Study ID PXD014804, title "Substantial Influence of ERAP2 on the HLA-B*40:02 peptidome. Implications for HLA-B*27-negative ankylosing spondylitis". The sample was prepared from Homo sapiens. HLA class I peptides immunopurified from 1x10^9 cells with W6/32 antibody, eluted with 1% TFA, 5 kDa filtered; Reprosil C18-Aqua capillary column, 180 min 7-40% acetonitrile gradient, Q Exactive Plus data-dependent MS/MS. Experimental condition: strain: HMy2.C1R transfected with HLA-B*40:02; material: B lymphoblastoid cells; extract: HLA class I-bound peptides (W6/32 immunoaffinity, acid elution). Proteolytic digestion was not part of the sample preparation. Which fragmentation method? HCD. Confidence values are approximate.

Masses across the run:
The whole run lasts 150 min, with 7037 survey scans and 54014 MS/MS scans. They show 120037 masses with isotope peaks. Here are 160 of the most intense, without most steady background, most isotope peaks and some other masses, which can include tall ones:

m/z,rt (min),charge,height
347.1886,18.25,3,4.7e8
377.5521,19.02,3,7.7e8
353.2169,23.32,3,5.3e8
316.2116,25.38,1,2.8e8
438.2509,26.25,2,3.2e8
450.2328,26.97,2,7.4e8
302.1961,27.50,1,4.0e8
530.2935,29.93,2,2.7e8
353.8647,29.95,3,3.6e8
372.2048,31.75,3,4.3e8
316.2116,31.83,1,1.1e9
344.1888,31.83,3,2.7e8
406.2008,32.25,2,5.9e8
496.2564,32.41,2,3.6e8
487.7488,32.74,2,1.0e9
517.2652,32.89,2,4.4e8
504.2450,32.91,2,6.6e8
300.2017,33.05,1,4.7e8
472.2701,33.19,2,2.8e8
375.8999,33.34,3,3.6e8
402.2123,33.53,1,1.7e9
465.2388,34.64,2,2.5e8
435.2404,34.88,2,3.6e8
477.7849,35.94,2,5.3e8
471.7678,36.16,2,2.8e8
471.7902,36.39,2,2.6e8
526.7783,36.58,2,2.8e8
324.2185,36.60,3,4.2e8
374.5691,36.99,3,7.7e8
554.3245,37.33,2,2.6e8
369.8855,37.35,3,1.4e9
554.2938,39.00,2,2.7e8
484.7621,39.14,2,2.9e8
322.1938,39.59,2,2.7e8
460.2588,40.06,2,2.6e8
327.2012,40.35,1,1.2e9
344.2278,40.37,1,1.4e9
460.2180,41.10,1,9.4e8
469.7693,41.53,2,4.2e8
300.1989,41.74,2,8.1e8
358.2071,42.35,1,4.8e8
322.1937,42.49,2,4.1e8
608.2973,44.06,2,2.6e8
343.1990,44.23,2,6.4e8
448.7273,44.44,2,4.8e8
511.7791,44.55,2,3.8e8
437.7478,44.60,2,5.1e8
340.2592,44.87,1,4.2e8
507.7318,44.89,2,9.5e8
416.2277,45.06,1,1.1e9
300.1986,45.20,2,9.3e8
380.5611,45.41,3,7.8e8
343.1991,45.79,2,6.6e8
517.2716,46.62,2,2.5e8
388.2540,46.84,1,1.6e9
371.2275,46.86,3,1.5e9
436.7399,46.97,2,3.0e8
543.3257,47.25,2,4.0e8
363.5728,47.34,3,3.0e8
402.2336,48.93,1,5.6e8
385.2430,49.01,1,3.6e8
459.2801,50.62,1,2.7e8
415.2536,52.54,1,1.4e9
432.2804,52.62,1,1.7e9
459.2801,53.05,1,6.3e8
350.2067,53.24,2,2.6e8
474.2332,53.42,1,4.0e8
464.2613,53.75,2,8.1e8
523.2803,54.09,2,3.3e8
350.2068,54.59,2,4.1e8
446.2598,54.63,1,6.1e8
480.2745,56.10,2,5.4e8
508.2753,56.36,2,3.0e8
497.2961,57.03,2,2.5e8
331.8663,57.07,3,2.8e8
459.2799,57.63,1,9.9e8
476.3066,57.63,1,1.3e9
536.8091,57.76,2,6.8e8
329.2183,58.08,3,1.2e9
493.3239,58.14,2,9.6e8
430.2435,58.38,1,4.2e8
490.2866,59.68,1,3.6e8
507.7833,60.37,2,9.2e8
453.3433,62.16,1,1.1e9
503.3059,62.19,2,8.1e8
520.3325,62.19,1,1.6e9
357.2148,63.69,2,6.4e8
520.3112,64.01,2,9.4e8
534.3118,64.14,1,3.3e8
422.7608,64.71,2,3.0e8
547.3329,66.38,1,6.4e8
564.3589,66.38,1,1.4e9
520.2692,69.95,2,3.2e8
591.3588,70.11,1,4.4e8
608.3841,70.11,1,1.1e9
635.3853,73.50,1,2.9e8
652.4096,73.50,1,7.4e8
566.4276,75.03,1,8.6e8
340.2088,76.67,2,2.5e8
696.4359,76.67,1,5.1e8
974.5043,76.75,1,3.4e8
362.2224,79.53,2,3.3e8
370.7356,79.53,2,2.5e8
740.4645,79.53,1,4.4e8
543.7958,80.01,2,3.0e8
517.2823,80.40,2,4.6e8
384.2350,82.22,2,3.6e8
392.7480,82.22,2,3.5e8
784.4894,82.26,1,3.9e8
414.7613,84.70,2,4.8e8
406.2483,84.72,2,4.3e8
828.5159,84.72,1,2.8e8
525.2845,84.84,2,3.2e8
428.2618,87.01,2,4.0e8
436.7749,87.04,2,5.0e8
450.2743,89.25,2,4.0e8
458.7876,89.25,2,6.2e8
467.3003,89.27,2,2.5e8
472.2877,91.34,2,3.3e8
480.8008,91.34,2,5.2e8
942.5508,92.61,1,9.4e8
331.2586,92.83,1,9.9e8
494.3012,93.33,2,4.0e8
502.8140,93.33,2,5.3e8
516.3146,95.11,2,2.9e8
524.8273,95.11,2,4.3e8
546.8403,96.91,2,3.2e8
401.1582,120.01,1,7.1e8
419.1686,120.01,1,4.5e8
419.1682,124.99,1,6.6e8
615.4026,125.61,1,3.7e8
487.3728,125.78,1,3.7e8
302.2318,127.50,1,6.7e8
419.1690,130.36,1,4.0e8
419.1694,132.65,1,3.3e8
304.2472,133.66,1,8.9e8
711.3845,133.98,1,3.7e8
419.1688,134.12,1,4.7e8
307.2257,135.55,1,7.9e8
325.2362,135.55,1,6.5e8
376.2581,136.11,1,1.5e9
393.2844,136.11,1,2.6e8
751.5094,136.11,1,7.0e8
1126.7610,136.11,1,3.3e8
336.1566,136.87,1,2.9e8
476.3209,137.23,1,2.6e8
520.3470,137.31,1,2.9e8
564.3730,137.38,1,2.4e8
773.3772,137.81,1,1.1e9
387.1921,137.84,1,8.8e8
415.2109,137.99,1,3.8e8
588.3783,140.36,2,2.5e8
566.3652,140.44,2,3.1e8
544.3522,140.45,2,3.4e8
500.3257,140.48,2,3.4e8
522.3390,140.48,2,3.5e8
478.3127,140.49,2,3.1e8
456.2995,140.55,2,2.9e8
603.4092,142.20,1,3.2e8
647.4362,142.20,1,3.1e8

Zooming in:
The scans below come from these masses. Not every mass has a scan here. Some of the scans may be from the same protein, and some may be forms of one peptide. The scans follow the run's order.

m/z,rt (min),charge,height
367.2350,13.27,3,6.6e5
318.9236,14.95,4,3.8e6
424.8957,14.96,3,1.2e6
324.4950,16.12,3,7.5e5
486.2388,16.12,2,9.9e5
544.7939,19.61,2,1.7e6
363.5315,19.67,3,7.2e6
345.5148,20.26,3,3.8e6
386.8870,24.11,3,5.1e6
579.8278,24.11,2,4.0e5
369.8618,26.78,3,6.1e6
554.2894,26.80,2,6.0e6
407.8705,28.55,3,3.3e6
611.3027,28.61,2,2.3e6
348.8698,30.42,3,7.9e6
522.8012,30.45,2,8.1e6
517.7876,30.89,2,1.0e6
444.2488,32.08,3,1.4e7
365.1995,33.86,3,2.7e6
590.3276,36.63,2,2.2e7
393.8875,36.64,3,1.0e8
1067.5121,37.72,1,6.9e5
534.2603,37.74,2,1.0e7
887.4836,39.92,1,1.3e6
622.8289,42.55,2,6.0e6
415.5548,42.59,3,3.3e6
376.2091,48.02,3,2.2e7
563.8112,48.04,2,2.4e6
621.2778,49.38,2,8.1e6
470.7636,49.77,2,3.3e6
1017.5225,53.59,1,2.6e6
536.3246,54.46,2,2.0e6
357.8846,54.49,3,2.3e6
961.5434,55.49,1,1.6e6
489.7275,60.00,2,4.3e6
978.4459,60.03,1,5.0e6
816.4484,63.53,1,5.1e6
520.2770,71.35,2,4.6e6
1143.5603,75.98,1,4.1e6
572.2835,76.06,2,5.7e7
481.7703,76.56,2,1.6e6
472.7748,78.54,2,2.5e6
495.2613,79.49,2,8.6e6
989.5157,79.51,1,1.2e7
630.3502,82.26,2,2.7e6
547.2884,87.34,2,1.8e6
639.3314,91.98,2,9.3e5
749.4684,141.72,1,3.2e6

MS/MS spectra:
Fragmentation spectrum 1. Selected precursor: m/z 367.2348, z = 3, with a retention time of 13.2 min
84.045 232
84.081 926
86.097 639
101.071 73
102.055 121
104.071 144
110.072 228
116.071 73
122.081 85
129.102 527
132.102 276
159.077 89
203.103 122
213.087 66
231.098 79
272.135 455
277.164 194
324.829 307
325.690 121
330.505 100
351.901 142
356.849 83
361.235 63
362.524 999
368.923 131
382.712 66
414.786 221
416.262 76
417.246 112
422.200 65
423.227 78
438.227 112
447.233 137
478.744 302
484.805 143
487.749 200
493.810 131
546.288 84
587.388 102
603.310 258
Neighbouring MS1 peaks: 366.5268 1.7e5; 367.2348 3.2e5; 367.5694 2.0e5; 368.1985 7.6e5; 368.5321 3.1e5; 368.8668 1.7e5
Explained peaks: 132.102 (y1), 587.388 (y5), 414.786 (y7^2+), 272.135 (b2), 484.805 (b8^2+), 361.235 (parent-18^3+), 84.045 (immonium Q-17), 84.081 (immonium K-17), 86.097 (immonium L/I), 101.071 (immonium Q)
Hits:
  RDLKKKQAL (probable)
Source protein: Leucine--tRNA ligase, cytoplasmic (LARS1, Q9P2J5)

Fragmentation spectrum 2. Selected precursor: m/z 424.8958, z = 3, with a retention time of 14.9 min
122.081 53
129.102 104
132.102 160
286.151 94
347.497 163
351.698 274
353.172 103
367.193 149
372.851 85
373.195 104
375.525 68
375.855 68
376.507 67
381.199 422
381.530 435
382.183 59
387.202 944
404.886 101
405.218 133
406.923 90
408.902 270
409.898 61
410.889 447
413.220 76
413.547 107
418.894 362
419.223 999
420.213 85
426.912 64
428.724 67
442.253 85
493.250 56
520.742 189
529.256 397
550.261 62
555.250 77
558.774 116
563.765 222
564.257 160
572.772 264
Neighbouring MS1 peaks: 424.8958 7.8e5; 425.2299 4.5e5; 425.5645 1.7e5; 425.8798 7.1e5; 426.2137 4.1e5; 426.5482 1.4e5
Explained peaks: 132.102 (y1), 351.698 (y5^2+), 286.151 (b2), 442.253 (b3), 428.724 (b6^2+), 493.250 (b7^2+), 420.213 (b6-17^2+), 418.894 (parent-18^3+), 419.223 (parent-17^3+)
Hits:
  REREERERL (confident)
Source protein: SAFB-like transcription modulator (SLTM, Q9NWH9) (or a close relative)

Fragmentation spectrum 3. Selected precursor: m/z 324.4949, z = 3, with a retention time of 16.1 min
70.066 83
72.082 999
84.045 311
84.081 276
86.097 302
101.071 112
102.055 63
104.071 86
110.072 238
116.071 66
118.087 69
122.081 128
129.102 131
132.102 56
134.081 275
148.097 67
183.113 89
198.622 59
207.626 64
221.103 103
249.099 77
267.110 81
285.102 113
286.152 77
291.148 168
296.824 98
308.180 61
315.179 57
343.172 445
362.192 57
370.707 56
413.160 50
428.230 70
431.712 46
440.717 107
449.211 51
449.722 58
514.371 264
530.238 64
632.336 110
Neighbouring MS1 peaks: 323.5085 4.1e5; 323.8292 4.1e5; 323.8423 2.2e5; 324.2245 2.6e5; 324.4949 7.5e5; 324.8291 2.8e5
Explained peaks: 118.087 (y1), 530.238 (y4), 286.152 (b2), 343.172 (b3), 315.179 (a3), 413.160 (internal-M[Oxidation]HQ), 72.082 (immonium V), 84.045 (immonium E-18), 101.071 (immonium Q), 102.055 (immonium E), 110.072 (immonium H)
Hits:
  REGVM[Oxidation]HQV (probable)
Source protein: E3 ubiquitin-protein ligase TRIP12 (TRIP12, Q14669)

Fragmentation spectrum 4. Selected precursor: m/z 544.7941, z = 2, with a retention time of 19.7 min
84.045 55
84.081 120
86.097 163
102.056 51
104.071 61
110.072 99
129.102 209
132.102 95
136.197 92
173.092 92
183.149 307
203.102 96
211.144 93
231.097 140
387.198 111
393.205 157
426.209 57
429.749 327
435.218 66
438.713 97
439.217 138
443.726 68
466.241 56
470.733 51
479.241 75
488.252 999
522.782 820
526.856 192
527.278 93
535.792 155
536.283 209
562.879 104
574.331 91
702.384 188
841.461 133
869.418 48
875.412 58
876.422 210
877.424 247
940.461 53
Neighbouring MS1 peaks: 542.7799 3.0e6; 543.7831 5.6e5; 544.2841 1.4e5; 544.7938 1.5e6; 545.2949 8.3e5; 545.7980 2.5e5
Explained peaks: 132.102 (y1), 574.331 (y6), 702.384 (y7), 429.749 (y8^2+), 231.097 (b2), 387.198 (b3), 393.205 (b7^2+), 443.726 (b8^2+), 841.461 (y8-17), 869.418 (b8-17), 435.218 (b8-17^2+), 940.461 (b9-17), 470.733 (b9-17^2+), 203.102 (a2), 535.792 (parent-18^2+), 536.283 (parent-17^2+), 84.045 (immonium E-18), 86.097 (immonium L/I), 102.056 (immonium E)
Hits:
  TERQGGRTAL (confident)
Source protein: Nuclear factor NF-kappa-B p100 subunit (NFKB2, Q00653)

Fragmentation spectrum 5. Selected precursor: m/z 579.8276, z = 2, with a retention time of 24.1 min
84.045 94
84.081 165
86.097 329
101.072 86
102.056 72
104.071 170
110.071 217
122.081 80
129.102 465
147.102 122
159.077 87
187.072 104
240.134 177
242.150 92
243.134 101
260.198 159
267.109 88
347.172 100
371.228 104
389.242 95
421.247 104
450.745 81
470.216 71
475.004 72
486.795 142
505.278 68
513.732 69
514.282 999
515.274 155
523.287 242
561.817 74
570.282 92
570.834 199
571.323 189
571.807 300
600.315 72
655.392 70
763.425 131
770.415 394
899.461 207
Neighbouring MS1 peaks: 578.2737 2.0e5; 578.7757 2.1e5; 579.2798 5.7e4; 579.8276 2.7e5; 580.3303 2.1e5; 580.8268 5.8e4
Explained peaks: 260.198 (y2), 389.242 (y3), 486.795 (y8^2+), 187.072 (b2), 655.392 (b6), 770.415 (b7), 899.461 (b8), 514.282 (b9^2+), 371.228 (y3-18), 421.247 (y7-18^2+), 505.278 (b9-18^2+), 159.077 (a2), 571.323 (parent-17^2+), 243.134 (internal-EI), 84.045 (immonium E-18), 84.081 (immonium K-17), 86.097 (immonium L/I), 102.056 (immonium E)
Hits:
  GEIARKDEKL (confident)
Source protein: NADH dehydrogenase [ubiquinone] 1 alpha subcomplex assembly factor 4 (NDUFAF4, Q9P032)

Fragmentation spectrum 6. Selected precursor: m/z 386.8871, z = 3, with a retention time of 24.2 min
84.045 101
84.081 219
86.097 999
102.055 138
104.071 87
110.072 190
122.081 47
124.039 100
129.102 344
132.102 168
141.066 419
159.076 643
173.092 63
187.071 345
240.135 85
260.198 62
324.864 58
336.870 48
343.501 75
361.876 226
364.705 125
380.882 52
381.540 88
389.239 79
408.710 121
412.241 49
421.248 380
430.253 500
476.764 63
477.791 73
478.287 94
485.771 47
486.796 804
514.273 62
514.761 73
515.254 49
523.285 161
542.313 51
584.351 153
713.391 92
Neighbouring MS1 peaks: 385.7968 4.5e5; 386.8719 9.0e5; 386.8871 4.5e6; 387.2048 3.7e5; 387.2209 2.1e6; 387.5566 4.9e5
Same neutral mass as scan 5, at another charge and at about the same time. The peaks in common include that scan's b2, y2, y3 and y8^2+.
Explained peaks: 132.102 (y1), 260.198 (y2), 389.239 (y3), 430.253 (y7^2+), 486.796 (y8^2+), 324.864 (y8^3+), 187.071 (b2), 421.248 (y7-18^2+), 477.791 (y8-18^2+), 478.287 (y8-17^2+), 542.313 (y9-18^2+), 159.076 (a2), 380.882 (parent-18^3+), 84.045 (immonium E-18), 84.081 (immonium K-17), 86.097 (immonium L/I), 102.055 (immonium E)
Hits:
  GEIARKDEKL (confident)
Source protein: NADH dehydrogenase [ubiquinone] 1 alpha subcomplex assembly factor 4 (NDUFAF4, Q9P032)

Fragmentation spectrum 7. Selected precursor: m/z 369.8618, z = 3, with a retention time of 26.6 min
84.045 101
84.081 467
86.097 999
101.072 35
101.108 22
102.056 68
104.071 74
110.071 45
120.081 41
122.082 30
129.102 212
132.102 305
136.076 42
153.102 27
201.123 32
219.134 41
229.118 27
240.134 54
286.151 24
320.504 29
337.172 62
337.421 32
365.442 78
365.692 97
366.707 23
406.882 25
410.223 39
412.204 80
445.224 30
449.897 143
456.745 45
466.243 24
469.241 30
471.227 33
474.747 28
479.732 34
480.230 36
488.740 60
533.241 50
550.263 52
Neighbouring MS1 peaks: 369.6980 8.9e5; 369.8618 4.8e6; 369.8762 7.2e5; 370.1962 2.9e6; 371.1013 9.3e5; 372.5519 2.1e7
Explained peaks: 132.102 (y1), 219.134 (y2), 533.241 (b4), 445.224 (b7^2+), 488.740 (b8^2+), 201.123 (y2-18), 240.134 (b2-18), 469.241 (b4-64), 479.732 (b8-18^2+), 480.230 (b8-17^2+), 101.108 (a1), 229.118 (internal-VE), 84.045 (immonium E-18), 84.081 (immonium K-17), 86.097 (immonium L/I), 101.072 (immonium Q), 102.056 (immonium E)
Hits:
  KEQM[Oxidation]KVESL (probable)
Source protein: Transforming acidic coiled-coil-containing protein 1 (TACC1, O75410)

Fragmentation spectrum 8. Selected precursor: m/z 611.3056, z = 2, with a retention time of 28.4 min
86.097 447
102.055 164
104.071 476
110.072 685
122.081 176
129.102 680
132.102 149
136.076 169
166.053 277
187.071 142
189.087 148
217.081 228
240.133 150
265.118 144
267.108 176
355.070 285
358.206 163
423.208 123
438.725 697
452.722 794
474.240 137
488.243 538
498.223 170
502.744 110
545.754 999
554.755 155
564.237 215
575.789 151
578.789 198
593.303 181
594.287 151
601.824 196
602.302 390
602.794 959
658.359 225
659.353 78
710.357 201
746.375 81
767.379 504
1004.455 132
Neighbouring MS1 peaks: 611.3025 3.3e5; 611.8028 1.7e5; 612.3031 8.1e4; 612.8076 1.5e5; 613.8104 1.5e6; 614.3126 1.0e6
Explained peaks: 132.102 (y1), 423.208 (b3), 710.357 (b6), 767.379 (b7), 452.722 (b8^2+), 488.243 (b9^2+), 545.754 (b10^2+), 602.302 (parent-18^2+), 602.794 (parent-17^2+), 187.071 (internal-AD), 267.108 (internal-EH), 86.097 (immonium L/I), 102.055 (immonium E), 110.072 (immonium H)
Hits:
  REHSSLGHADL (probable)
Source protein: AH receptor-interacting protein (AIP, O00170)

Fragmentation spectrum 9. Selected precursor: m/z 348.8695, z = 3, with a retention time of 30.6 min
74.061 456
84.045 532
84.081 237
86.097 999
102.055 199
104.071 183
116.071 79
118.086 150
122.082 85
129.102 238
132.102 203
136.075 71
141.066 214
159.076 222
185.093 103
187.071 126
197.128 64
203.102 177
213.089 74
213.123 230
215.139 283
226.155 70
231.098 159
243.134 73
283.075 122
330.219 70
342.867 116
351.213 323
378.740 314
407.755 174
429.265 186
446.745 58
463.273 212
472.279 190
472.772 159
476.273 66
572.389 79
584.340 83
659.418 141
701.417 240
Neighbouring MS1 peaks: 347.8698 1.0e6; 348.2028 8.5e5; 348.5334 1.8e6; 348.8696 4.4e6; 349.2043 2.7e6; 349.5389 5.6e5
Explained peaks: 118.086 (y1), 476.273 (y4), 701.417 (y6), 351.213 (y6^2+), 407.755 (y7^2+), 472.279 (y8^2+), 231.098 (b2), 463.273 (y8-18^2+), 213.089 (b2-18), 74.061 (a1), 203.102 (a2), 342.867 (parent-18^3+), 215.139 (internal-EL-28), 226.155 (internal-PK), 243.134 (internal-EL), 584.340 (internal-PKKTE), 84.045 (immonium E-18), 84.081 (immonium K-17), 86.097 (immonium L/I), 102.055 (immonium E)
Hits:
  TELPKKTEV (confident)
Source protein: Chromodomain-helicase-DNA-binding protein 1-like (CHD1L, Q86WJ1)

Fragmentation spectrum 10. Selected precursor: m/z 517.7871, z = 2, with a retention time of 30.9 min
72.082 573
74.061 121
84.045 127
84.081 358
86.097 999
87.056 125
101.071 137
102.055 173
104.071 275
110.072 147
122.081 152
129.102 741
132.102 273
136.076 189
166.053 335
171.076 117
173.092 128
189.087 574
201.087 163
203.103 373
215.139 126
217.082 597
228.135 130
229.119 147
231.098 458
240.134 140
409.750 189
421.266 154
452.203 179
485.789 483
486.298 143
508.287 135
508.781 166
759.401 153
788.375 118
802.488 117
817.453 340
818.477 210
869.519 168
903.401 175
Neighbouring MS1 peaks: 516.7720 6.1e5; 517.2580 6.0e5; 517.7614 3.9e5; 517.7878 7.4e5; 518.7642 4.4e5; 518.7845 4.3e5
Explained peaks: 166.053 (y1), 409.750 (y7^2+), 217.082 (b2), 869.519 (b8), 215.139 (y2-64), 189.087 (a2), 485.789 (parent-64^2+), 508.781 (parent-18^2+), 84.045 (immonium E-18), 84.081 (immonium K-17), 86.097 (immonium L/I), 102.055 (immonium E)
Hits:
  SEAKRLAIM[Oxidation] (probable)
Source protein: Pescadillo homolog (PES1, O00541)

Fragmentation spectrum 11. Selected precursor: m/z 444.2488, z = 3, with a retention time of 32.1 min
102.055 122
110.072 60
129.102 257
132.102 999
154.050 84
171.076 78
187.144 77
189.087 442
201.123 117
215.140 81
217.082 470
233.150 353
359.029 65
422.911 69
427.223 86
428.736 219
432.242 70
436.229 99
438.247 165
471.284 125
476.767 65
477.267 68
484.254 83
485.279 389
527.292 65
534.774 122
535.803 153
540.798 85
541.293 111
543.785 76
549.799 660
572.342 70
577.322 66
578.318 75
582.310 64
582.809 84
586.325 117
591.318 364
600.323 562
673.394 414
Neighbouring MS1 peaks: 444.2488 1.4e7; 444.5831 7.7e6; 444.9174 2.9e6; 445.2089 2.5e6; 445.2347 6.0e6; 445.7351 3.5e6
Explained peaks: 132.102 (y1), 233.150 (y2), 428.736 (b7^2+), 485.279 (b8^2+), 549.799 (b9^2+), 600.323 (b10^2+), 215.140 (y2-18), 476.767 (b8-17^2+), 540.798 (b9-18^2+), 591.318 (b10-18^2+), 438.247 (parent-18^3+), 102.055 (immonium E), 477.267 (b8-17^2+ isotope)
Hits:
  REKKAQDIETL (probable)
Source protein: Transcription elongation factor SPT6 (SUPT6H, Q7KZ85)

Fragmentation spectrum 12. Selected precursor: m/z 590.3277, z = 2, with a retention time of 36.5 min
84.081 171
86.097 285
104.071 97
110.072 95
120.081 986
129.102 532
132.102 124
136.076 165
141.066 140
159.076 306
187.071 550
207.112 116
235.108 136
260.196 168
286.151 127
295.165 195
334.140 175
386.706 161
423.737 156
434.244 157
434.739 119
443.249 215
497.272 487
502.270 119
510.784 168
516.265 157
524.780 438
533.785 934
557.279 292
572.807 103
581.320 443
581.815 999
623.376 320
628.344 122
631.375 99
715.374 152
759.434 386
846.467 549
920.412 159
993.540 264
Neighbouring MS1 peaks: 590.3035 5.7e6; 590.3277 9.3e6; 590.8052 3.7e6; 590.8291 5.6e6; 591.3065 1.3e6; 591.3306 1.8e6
Explained peaks: 132.102 (y1), 295.165 (y2), 623.376 (y5), 286.151 (b2), 557.279 (b4), 386.706 (b6^2+), 443.249 (b7^2+), 524.780 (b8^2+), 434.244 (b7-18^2+), 434.739 (b7-17^2+), 516.265 (b8-17^2+), 581.320 (parent-18^2+), 581.815 (parent-17^2+), 84.081 (immonium K-17), 86.097 (immonium L/I), 136.076 (immonium Y)
Hits:
  RERDSKLYL (confident)
Source protein: Vacuolar ATPase assembly protein VMA12 (VMA12, Q8N511)
Likely co-fragmented peptide: GEFSGANKEKL [z=2] - 187.071 (b2), 260.196 (y2), 334.140 (b3), 631.375 (y5), 759.434 (y7), 846.467 (y8), 920.412 (b9), 993.540 (y9)

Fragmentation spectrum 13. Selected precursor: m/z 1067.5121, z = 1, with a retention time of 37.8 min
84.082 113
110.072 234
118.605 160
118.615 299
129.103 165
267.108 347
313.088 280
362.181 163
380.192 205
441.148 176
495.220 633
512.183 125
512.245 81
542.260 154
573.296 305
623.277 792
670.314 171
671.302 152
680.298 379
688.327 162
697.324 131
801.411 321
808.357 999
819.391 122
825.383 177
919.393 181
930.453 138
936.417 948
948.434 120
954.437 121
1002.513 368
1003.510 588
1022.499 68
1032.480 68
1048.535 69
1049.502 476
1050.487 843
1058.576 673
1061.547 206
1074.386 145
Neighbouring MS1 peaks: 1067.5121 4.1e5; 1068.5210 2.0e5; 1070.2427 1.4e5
Explained peaks: 573.296 (y5), 688.327 (y6), 801.411 (y7), 930.453 (y8), 267.108 (b2), 380.192 (b3), 495.220 (b4), 623.277 (b5), 680.298 (b6), 808.357 (b7), 936.417 (b8), 670.314 (y6-18), 671.302 (y6-17), 919.393 (b8-17), 1049.502 (parent-18), 1050.487 (parent-17), 110.072 (immonium H)
Hits:
  HELDQGQQL (confident)
Source protein: Transcription elongation factor SPT6 (SUPT6H, Q7KZ85)

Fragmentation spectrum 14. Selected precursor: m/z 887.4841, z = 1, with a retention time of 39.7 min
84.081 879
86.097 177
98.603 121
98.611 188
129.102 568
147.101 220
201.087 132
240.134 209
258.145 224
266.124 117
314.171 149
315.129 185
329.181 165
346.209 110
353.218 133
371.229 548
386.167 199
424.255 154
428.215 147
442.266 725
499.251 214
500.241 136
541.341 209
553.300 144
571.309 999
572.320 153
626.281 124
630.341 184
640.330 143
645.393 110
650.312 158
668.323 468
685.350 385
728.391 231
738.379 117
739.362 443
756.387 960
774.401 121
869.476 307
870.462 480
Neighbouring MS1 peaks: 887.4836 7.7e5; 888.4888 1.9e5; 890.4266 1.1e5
Explained peaks: 630.341 (y6), 258.145 (b2), 371.229 (b3), 442.266 (b4), 571.309 (b5), 685.350 (b6), 756.387 (b7), 428.215 (y4-18), 499.251 (y5-18), 424.255 (b4-18), 553.300 (b5-18), 668.323 (b6-17), 738.379 (b7-18), 739.362 (b7-17), 728.391 (a7), 869.476 (parent-18), 870.462 (parent-17), 201.087 (internal-AE), 314.171 (internal-EIA), 315.129 (internal-AEN), 386.167 (internal-AENA), 84.081 (immonium K-17), 86.097 (immonium L/I)
Hits:
  KEIAENAL (confident)
Source protein: Heterogeneous nuclear ribonucleoprotein H3 (HNRNPH3, P31942)

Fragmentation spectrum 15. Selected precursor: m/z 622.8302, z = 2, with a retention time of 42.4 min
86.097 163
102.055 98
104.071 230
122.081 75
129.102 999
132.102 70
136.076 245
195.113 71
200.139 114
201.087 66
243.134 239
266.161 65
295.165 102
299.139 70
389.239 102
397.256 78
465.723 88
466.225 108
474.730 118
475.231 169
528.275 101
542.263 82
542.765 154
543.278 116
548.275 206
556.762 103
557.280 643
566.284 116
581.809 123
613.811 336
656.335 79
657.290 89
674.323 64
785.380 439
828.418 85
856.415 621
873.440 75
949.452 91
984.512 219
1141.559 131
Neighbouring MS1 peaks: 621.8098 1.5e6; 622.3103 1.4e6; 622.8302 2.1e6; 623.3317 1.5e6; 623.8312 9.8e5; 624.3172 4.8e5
Explained peaks: 132.102 (y1), 389.239 (y3), 295.165 (y5^2+), 528.275 (b4), 656.335 (b5), 785.380 (b6), 856.415 (b7), 984.512 (b8), 557.280 (b9^2+), 243.134 (y2-18), 548.275 (b9-18^2+), 828.418 (a7), 200.139 (internal-AK), 201.087 (internal-EA), 86.097 (immonium L/I), 102.055 (immonium E)
Hits:
  RELEQEAKEL (confident)
Source protein: Nuclear factor NF-kappa-B p100 subunit (NFKB2, Q00653)

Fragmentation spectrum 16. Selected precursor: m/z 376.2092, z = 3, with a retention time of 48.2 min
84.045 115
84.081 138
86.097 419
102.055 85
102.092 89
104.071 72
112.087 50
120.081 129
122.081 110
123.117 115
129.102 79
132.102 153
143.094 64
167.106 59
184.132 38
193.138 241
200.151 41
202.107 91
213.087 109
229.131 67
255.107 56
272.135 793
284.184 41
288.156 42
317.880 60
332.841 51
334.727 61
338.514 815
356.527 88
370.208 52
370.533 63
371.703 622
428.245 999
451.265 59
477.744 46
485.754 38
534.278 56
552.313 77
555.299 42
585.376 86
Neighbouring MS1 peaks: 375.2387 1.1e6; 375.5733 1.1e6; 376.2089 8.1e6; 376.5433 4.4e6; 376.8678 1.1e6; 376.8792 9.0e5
Explained peaks: 132.102 (y1), 451.265 (y3), 552.313 (y4), 428.245 (y6^2+), 485.754 (y7^2+), 272.135 (b2), 288.156 (b4^2+), 255.107 (b2-17), 370.208 (parent-18^3+), 370.533 (parent-17^3+), 86.097 (immonium L/I), 112.087 (immonium R-17), 120.081 (immonium F)
Hits:
  RDFRTYRL (confident)
Source protein: Serine/threonine-protein kinase PLK1 (PLK1, P53350)

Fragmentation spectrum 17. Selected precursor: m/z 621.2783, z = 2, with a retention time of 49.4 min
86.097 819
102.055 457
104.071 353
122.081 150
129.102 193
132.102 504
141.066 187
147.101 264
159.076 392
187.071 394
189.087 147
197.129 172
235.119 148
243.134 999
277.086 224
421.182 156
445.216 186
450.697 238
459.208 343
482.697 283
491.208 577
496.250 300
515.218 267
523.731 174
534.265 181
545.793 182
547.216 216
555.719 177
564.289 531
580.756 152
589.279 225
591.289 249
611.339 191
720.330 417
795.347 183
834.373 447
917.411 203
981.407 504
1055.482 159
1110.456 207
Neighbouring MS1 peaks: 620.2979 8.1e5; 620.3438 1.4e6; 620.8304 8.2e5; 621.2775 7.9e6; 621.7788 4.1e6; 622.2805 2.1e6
Explained peaks: 132.102 (y1), 1055.482 (y9), 187.071 (b2), 421.182 (b4), 591.289 (b6), 720.330 (b7), 834.373 (b8), 981.407 (b9), 491.208 (b9^2+), 1110.456 (b10), 243.134 (y2-18), 917.411 (b9-64), 482.697 (b9-17^2+), 547.216 (b10-17^2+), 159.076 (a2), 589.279 (parent-64^2+), 235.119 (internal-PH), 277.086 (internal-M[Oxidation]E), 534.265 (internal-PHGLE), 86.097 (immonium L/I), 102.055 (immonium E)
Hits:
  GEPHGLENM[Oxidation]EL (confident)
Source protein: RE1-silencing transcription factor (REST, Q13127)

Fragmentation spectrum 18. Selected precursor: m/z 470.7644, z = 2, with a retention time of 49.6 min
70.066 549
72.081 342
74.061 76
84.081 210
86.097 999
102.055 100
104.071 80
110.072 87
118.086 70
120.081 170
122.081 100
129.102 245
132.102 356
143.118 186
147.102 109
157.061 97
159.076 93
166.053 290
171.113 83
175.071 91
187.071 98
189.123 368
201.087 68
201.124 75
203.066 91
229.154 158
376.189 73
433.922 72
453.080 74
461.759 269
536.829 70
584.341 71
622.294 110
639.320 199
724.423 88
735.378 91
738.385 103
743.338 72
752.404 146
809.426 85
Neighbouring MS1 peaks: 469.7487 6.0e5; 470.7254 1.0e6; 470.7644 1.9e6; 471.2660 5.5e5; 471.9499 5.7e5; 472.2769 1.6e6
Explained peaks: 132.102 (y1), 189.123 (y2), 639.320 (b6), 752.404 (b7), 809.426 (b8), 171.113 (y2-18), 622.294 (b6-17), 735.378 (b7-17), 461.759 (parent-18^2+), 70.066 (immonium P), 86.097 (immonium L/I), 102.055 (immonium E)
Hits:
  QERPGAIGL (probable)
Source protein: Serine/threonine-protein phosphatase 6 regulatory ankyrin repeat subunit C (ANKRD52, Q8NB46)

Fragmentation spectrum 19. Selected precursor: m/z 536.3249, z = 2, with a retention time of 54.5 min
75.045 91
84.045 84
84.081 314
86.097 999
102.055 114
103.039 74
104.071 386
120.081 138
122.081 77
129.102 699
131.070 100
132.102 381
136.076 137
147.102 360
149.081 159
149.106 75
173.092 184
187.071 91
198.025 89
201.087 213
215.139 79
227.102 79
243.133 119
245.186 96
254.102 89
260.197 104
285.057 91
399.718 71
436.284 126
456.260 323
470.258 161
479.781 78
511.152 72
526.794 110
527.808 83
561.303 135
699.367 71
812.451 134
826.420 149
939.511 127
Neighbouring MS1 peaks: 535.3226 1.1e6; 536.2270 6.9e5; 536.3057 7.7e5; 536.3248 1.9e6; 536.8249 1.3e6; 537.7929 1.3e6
Explained peaks: 132.102 (y1), 260.197 (y2), 436.284 (y7^2+), 201.087 (b2), 699.367 (b6), 812.451 (b7), 173.092 (a2), 527.808 (parent-17^2+), 84.045 (immonium E-18), 84.081 (immonium K-17), 86.097 (immonium L/I), 102.055 (immonium E)
Hits:
  AELKQELKL (confident)
Source protein: Myocardin-related transcription factor A (MRTFA, Q969V6)

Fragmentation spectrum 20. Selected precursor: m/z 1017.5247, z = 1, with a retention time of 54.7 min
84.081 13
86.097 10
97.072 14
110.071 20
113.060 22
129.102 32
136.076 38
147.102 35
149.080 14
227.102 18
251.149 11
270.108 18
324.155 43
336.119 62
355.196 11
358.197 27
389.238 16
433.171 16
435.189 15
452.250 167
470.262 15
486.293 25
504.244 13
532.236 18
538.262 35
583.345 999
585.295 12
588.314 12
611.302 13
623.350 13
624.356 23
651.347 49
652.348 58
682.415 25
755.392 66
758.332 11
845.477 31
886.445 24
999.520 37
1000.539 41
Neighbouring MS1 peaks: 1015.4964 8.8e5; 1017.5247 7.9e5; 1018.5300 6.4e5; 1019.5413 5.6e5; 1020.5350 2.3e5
Explained peaks: 389.238 (y3), 486.293 (y4), 583.345 (y5), 682.415 (y6), 845.477 (y7), 336.119 (b3), 435.189 (b4), 532.236 (b5), 758.332 (b7), 504.244 (a5), 999.520 (parent-18), 227.102 (internal-PE), 324.155 (internal-PPE), 355.196 (internal-PEK), 452.250 (internal-PPEK), 84.081 (immonium K-17), 86.097 (immonium L/I), 136.076 (immonium Y)
Hits:
  GDYVPPEKL (confident)
Source protein: Pescadillo homolog (PES1, O00541)

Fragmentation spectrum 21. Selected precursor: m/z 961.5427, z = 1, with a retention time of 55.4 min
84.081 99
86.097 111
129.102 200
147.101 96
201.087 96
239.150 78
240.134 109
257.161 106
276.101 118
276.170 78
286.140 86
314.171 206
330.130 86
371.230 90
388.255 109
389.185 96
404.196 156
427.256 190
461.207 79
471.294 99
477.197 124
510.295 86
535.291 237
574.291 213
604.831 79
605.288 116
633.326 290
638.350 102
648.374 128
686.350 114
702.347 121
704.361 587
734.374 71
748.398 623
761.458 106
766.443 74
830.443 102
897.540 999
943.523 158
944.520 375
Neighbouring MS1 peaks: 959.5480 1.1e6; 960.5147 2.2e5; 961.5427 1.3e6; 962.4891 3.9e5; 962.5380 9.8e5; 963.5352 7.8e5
Explained peaks: 388.255 (y3), 535.291 (y4), 648.374 (y5), 761.458 (y6), 201.087 (b2), 314.171 (b3), 427.256 (b4), 574.291 (b5), 702.347 (b6), 830.443 (b7), 471.294 (y4-64), 510.295 (b5-64), 638.350 (b6-64), 766.443 (b7-64), 897.540 (parent-64), 943.523 (parent-18), 944.520 (parent-17), 389.185 (internal-LM[Oxidation]Q), 404.196 (internal-M[Oxidation]QK), 84.081 (immonium K-17), 86.097 (immonium L/I)
Hits:
  AEILM[Oxidation]QKL (confident)
Source protein: E3 ubiquitin-protein ligase TRIP12 (TRIP12, Q14669)

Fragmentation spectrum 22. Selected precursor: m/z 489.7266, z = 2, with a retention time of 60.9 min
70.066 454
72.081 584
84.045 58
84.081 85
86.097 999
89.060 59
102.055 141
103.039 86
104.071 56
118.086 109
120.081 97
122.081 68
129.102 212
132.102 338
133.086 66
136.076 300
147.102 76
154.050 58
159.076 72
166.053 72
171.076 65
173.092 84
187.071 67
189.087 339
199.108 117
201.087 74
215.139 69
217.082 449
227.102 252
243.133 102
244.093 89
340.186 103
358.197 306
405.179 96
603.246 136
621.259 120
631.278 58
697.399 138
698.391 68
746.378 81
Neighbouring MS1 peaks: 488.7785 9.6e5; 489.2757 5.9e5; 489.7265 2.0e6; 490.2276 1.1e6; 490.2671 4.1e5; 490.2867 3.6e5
Explained peaks: 132.102 (y1), 358.197 (y3), 217.082 (b2), 621.259 (b6), 243.133 (y2-18), 340.186 (y3-18), 631.278 (y6-18), 603.246 (b6-18), 189.087 (a2), 199.108 (internal-PE-28), 227.102 (internal-PE), 405.179 (internal-LGSM[Oxidation]), 70.066 (immonium P), 84.045 (immonium E-18), 86.097 (immonium L/I), 102.055 (immonium E)
Hits:
  SELGSM[Oxidation]PEL (probable)
Source protein: Leucine--tRNA ligase, cytoplasmic (LARS1, Q9P2J5)

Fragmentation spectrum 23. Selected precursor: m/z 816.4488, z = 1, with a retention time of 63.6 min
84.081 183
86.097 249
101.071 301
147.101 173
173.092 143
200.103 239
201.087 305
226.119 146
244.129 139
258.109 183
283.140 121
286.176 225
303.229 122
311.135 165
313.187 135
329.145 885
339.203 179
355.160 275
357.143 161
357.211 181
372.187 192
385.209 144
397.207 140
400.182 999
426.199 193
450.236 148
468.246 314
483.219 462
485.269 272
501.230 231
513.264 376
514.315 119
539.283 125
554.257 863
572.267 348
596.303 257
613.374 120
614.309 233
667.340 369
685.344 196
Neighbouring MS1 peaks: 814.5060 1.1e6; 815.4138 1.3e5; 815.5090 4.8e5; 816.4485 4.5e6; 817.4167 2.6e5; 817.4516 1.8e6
Explained peaks: 201.087 (b2), 329.145 (b3), 400.182 (b4), 501.230 (b5), 572.267 (b6), 685.344 (b7), 483.219 (b5-18), 554.257 (b6-18), 667.340 (b7-18), 173.092 (a2), 372.187 (a4), 200.103 (internal-QA), 226.119 (internal-ATA-18), 244.129 (internal-ATA), 258.109 (internal-EQ), 286.176 (internal-TAL), 357.211 (internal-ATAL), 86.097 (immonium L/I), 101.071 (immonium Q)
Hits:
  AEQATALL (likely)
  AEQALTAL (unlikely)
Different peptides fit this precursor.

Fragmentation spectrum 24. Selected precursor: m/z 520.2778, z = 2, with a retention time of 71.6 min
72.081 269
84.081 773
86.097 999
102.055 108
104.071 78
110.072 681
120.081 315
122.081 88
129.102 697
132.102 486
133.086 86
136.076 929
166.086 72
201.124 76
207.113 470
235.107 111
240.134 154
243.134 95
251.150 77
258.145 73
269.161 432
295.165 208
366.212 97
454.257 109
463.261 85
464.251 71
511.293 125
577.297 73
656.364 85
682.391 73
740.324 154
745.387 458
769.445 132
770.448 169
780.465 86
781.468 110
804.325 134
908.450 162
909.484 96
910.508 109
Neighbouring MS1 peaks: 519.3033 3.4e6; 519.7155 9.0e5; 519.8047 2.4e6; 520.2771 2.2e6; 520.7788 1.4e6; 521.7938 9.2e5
Explained peaks: 132.102 (y1), 295.165 (y2), 258.145 (b2), 745.387 (b7), 908.450 (b8), 240.134 (b2-18), 72.081 (immonium V), 84.081 (immonium K-17), 86.097 (immonium L/I), 102.055 (immonium E), 136.076 (immonium Y)
Hits:
  KESVVMAYL (possible)
  KDFVSPAYL (unlikely)
  KENYPLYI (unlikely)
Different peptides fit this precursor.

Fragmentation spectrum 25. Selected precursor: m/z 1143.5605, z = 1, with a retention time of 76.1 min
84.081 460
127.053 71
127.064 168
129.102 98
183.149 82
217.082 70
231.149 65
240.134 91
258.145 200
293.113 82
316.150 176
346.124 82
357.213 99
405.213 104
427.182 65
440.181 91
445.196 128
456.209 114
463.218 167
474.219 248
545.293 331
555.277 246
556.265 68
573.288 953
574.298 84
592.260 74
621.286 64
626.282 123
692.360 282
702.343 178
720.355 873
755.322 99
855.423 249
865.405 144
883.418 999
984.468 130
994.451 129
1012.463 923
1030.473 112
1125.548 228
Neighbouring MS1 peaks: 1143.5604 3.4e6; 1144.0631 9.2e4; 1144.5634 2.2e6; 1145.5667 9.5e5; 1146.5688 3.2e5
Explained peaks: 258.145 (b2), 474.219 (b4), 573.288 (b5), 720.355 (b6), 883.418 (b7), 1012.463 (b8), 456.209 (b4-18), 555.277 (b5-18), 556.265 (b5-17), 702.343 (b6-18), 865.405 (b7-18), 994.451 (b8-18), 545.293 (a5), 692.360 (a6), 855.423 (a7), 984.468 (a8), 1125.548 (parent-18), 217.082 (internal-ES), 293.113 (internal-YE), 316.150 (internal-SEV), 346.124 (internal-ESE), 440.181 (internal-FYE), 445.196 (internal-ESEV), 463.218 (internal-SEVF), 84.081 (immonium K-17)
Hits:
  KESEVFYEL (confident)
Source protein: Hypoxia-inducible factor 1-alpha (HIF1A, Q16665)

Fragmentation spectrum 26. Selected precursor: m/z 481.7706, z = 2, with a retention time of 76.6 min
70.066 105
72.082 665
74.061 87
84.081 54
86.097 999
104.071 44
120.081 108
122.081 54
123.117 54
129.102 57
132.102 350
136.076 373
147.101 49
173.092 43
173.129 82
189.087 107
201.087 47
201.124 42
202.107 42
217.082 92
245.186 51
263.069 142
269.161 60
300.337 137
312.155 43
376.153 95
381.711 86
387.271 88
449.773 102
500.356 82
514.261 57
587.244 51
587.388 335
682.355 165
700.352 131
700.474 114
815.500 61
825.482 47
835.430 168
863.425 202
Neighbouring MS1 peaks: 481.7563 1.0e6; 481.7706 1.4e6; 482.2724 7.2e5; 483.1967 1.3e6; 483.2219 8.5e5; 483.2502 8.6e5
Explained peaks: 132.102 (y1), 387.271 (y3), 500.356 (y4), 587.388 (y5), 700.474 (y6), 815.500 (y7), 263.069 (b2), 376.153 (b3), 312.155 (b3-64), 449.773 (parent-64^2+), 173.129 (internal-LS-28), 201.124 (internal-LS), 72.082 (immonium V), 86.097 (immonium L/I)
Hits:
  M[Oxidation]DLSIVRL (confident)
Source protein: Nuclear factor NF-kappa-B p100 subunit (NFKB2, Q00653)

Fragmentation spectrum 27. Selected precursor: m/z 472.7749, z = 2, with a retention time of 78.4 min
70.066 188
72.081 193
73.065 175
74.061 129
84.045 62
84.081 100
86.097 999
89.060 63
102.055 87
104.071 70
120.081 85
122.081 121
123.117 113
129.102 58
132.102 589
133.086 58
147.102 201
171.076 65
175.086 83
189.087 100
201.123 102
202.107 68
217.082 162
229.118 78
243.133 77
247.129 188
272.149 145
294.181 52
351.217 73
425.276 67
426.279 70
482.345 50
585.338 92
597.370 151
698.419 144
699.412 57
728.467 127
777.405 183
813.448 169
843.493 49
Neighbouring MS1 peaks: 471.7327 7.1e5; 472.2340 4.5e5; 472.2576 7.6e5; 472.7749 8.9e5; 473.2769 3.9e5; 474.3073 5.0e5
Explained peaks: 132.102 (y1), 247.129 (y2), 728.467 (y6), 843.493 (y7), 217.082 (b2), 585.338 (b5), 698.419 (b6), 813.448 (b7), 229.118 (y2-18), 597.370 (y5-18), 74.061 (a1), 189.087 (a2), 482.345 (internal-LRVI), 72.081 (immonium V), 86.097 (immonium L/I)
Hits:
  TDLRVIDL (probable)
Source protein: SAFB-like transcription modulator (SLTM, Q9NWH9)

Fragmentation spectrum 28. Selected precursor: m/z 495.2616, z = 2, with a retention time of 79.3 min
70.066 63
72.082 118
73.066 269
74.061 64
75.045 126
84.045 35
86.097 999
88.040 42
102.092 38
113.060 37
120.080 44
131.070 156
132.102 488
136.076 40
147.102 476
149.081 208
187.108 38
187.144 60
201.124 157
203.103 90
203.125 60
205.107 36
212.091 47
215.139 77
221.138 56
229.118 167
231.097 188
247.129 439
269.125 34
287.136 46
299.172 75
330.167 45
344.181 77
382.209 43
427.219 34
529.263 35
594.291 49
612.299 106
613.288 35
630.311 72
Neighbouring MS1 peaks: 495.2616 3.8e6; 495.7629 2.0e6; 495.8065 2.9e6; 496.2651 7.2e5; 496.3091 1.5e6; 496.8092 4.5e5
Explained peaks: 132.102 (y1), 247.129 (y2), 231.097 (b2), 344.181 (b3), 529.263 (b5), 630.311 (b6), 229.118 (y2-18), 612.299 (b6-18), 613.288 (b6-17), 74.061 (a1), 203.103 (a2), 187.144 (internal-TL-28), 215.139 (internal-TL), 269.125 (internal-GQT-18), 287.136 (internal-GQT), 299.172 (internal-IGQ), 330.167 (internal-TLD), 84.045 (immonium E-18), 86.097 (immonium L/I), 88.040 (immonium D)
Hits:
  TEIGQTLDL (confident)
Source protein: Farnesyl pyrophosphate synthase (FDPS, P14324)

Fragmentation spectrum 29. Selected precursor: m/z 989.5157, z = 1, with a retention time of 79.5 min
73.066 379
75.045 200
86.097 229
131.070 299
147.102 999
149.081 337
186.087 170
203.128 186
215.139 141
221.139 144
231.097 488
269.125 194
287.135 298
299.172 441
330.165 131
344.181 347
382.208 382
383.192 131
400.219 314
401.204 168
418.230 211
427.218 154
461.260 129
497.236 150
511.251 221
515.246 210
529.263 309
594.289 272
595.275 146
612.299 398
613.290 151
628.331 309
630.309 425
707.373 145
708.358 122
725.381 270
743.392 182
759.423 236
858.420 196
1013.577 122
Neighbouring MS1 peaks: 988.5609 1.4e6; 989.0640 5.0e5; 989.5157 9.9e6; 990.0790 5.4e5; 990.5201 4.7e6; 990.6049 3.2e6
Same neutral mass as scan 28, in a different charge state and at about the same time. Recurring here: that scan's b2, b3, b5 and b6.
Explained peaks: 461.260 (y4), 759.423 (y7), 231.097 (b2), 344.181 (b3), 401.204 (b4), 529.263 (b5), 630.309 (b6), 743.392 (b7), 858.420 (b8), 628.331 (y6-18), 383.192 (b4-18), 511.251 (b5-18), 612.299 (b6-18), 725.381 (b7-18), 186.087 (internal-GQ), 215.139 (internal-TL), 269.125 (internal-GQT-18), 287.135 (internal-GQT), 299.172 (internal-IGQ), 330.165 (internal-TLD), 400.219 (internal-IGQT), 86.097 (immonium L/I)
Hits:
  TEIGQTLDL (confident)
Source protein: Farnesyl pyrophosphate synthase (FDPS, P14324)

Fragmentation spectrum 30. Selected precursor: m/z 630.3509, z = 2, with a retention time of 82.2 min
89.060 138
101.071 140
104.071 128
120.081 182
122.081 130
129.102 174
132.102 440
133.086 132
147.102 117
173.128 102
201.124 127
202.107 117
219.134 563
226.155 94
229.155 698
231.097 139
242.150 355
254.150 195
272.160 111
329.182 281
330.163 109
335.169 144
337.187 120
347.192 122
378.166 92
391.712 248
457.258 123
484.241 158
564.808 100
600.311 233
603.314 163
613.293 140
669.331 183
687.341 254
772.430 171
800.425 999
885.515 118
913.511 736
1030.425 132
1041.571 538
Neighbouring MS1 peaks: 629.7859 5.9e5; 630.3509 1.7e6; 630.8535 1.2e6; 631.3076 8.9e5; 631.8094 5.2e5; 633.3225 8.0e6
Explained peaks: 132.102 (y1), 219.134 (y2), 347.192 (y3), 600.311 (b5), 687.341 (b6), 800.425 (b7), 913.511 (b8), 457.258 (b8^2+), 1041.571 (b9), 564.808 (b10^2+), 201.124 (y2-18), 329.182 (y3-18), 330.163 (y3-17), 669.331 (b6-18), 335.169 (b6-18^2+), 391.712 (b7-18^2+), 772.430 (a7), 885.515 (a8), 242.150 (internal-LQ), 101.071 (immonium Q)
Hits:
  RESQVSILQSL (confident)
Source protein: Origin recognition complex subunit 5 (ORC5, O43913)

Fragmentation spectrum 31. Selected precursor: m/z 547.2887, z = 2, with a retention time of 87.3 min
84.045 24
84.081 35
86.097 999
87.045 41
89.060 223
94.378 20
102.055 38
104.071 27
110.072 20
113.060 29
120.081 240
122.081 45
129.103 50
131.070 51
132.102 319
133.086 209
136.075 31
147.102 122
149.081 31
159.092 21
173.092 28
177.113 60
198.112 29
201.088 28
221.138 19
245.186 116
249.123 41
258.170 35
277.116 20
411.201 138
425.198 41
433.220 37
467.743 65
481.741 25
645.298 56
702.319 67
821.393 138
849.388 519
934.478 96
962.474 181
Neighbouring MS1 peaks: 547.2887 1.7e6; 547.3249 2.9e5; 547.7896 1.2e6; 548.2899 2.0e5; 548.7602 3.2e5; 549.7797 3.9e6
Explained peaks: 132.102 (y1), 245.186 (y2), 277.116 (b2), 433.220 (b3), 645.298 (b5), 702.319 (b6), 849.388 (b7), 425.198 (b7^2+), 962.474 (b8), 481.741 (b8^2+), 249.123 (a2), 821.393 (a7), 934.478 (a8), 84.045 (immonium E-18), 86.097 (immonium L/I), 102.055 (immonium E), 120.081 (immonium F)
Hits:
  FERPDGFLL (confident)
Source protein: Serine/threonine-protein kinase pim-3 (PIM3, Q86V86)

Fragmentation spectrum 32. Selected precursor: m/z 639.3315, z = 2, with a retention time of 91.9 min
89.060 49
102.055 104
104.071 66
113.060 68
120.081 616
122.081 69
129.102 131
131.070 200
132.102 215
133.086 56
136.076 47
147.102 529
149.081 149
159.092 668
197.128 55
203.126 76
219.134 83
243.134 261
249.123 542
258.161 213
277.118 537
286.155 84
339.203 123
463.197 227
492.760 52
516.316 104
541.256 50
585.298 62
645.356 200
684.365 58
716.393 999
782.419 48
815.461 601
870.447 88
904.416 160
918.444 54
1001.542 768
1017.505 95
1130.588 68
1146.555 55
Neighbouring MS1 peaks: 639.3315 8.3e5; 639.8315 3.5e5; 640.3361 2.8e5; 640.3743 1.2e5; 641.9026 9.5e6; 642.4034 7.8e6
Explained peaks: 132.102 (y1), 516.316 (y4), 645.356 (y5), 716.393 (y6), 815.461 (y7), 1001.542 (y8), 1130.588 (y9), 277.118 (b2), 463.197 (b3), 918.444 (b7), 1017.505 (b8), 1146.555 (b9), 243.134 (y2-18), 492.760 (y8-17^2+), 249.123 (a2), 258.161 (internal-WV-28), 286.155 (internal-WV), 102.055 (immonium E), 120.081 (immonium F), 159.092 (immonium W)
Hits:
  FEWVAERVEL (confident)
Source protein: Bifunctional phosphoribosylaminoimidazole carboxylase/phosphoribosylaminoimidazole succinocarboxamide synthetase (PAICS, P22234)

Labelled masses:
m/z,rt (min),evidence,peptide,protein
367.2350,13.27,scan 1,RDLKKKQAL,LARS1
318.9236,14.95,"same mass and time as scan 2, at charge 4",REREERERL,SLTM (or a close relative)
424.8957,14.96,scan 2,REREERERL,SLTM (or a close relative)
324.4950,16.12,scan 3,REGVM[Oxidation]HQV,TRIP12
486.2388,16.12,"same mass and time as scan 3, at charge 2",REGVM[Oxidation]HQV,TRIP12
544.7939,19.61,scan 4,TERQGGRTAL,NFKB2
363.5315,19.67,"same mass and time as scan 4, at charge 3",TERQGGRTAL,NFKB2
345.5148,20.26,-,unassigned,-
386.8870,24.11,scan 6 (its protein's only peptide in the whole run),GEIARKDEKL,NDUFAF4 (rests on one peptide)
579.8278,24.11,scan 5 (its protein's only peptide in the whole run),GEIARKDEKL,NDUFAF4 (rests on one peptide)
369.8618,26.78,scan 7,KEQM[Oxidation]KVESL,TACC1
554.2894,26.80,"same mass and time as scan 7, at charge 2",KEQM[Oxidation]KVESL,TACC1
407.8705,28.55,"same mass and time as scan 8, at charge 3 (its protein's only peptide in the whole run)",REHSSLGHADL,AIP (rests on one peptide)
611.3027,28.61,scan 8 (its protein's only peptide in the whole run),REHSSLGHADL,AIP (rests on one peptide)
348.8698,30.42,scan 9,TELPKKTEV,CHD1L
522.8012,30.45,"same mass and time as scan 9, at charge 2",TELPKKTEV,CHD1L
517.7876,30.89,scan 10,SEAKRLAIM[Oxidation],PES1
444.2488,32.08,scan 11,REKKAQDIETL,SUPT6H
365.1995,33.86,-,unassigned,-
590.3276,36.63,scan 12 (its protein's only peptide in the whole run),RERDSKLYL,VMA12 (rests on one peptide)
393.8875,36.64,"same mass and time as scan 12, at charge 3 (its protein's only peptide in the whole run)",RERDSKLYL,VMA12 (rests on one peptide)
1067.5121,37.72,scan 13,HELDQGQQL,SUPT6H
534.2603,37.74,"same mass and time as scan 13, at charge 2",HELDQGQQL,SUPT6H
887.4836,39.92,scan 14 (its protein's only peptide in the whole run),KEIAENAL,HNRNPH3 (rests on one peptide)
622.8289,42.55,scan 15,RELEQEAKEL,NFKB2
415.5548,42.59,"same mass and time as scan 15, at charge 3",RELEQEAKEL,NFKB2
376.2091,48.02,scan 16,RDFRTYRL,PLK1
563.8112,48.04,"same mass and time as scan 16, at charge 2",RDFRTYRL,PLK1
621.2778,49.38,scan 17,GEPHGLENM[Oxidation]EL,REST
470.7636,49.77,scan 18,QERPGAIGL,ANKRD52
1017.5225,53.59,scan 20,GDYVPPEKL,PES1
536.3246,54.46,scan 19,AELKQELKL,MRTFA
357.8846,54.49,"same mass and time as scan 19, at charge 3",AELKQELKL,MRTFA
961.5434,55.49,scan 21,AEILM[Oxidation]QKL,TRIP12
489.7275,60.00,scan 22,SELGSM[Oxidation]PEL,LARS1
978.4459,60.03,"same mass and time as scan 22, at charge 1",SELGSM[Oxidation]PEL,LARS1
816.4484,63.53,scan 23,AEQATALL (uncertain),-
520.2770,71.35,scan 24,KESVVMAYL (only a guess),-
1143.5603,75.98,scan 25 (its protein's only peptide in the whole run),KESEVFYEL,HIF1A (rests on one peptide)
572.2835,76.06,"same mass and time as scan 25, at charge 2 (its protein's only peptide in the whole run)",KESEVFYEL,HIF1A (rests on one peptide)
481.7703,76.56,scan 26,M[Oxidation]DLSIVRL,NFKB2
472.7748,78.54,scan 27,TDLRVIDL,SLTM
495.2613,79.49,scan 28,TEIGQTLDL,FDPS
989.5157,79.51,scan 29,TEIGQTLDL,FDPS
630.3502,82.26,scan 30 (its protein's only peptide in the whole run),RESQVSILQSL,ORC5 (rests on one peptide)
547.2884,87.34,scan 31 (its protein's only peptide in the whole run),FERPDGFLL,PIM3 (rests on one peptide)
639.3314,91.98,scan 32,FEWVAERVEL,PAICS
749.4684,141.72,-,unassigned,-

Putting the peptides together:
- Scans 1 and 22: 2 peptides of Leucine--tRNA ligase, cytoplasmic (LARS1, Q9P2J5). These scans cover residues 404-412 and 974-982 of its 1176 residues.
- Scans 2 and 27: 2 peptides of SAFB-like transcription modulator (SLTM, Q9NWH9). These scans cover residues 23-30 and 652-660 of its 1034 residues. 1 of the peptides could also come from a close relative.
- Scans 3 and 21: 2 peptides of E3 ubiquitin-protein ligase TRIP12 (TRIP12, Q14669). These scans cover residues 906-913 and 923-930 of its 1992 residues.
- Scans 4, 15 and 26: 3 peptides of Nuclear factor NF-kappa-B p100 subunit (NFKB2, Q00653). These scans cover residues 172-181, 185-192 and 629-638 of its 900 residues.
- Scans 10 and 20: 2 peptides of Pescadillo homolog (PES1, O00541). These scans cover residues 432-440 and 530-538 of its 588 residues.
- Scans 11 and 13: 2 peptides of Transcription elongation factor SPT6 (SUPT6H, Q7KZ85). These scans cover residues 826-836 and 869-877 of its 1726 residues.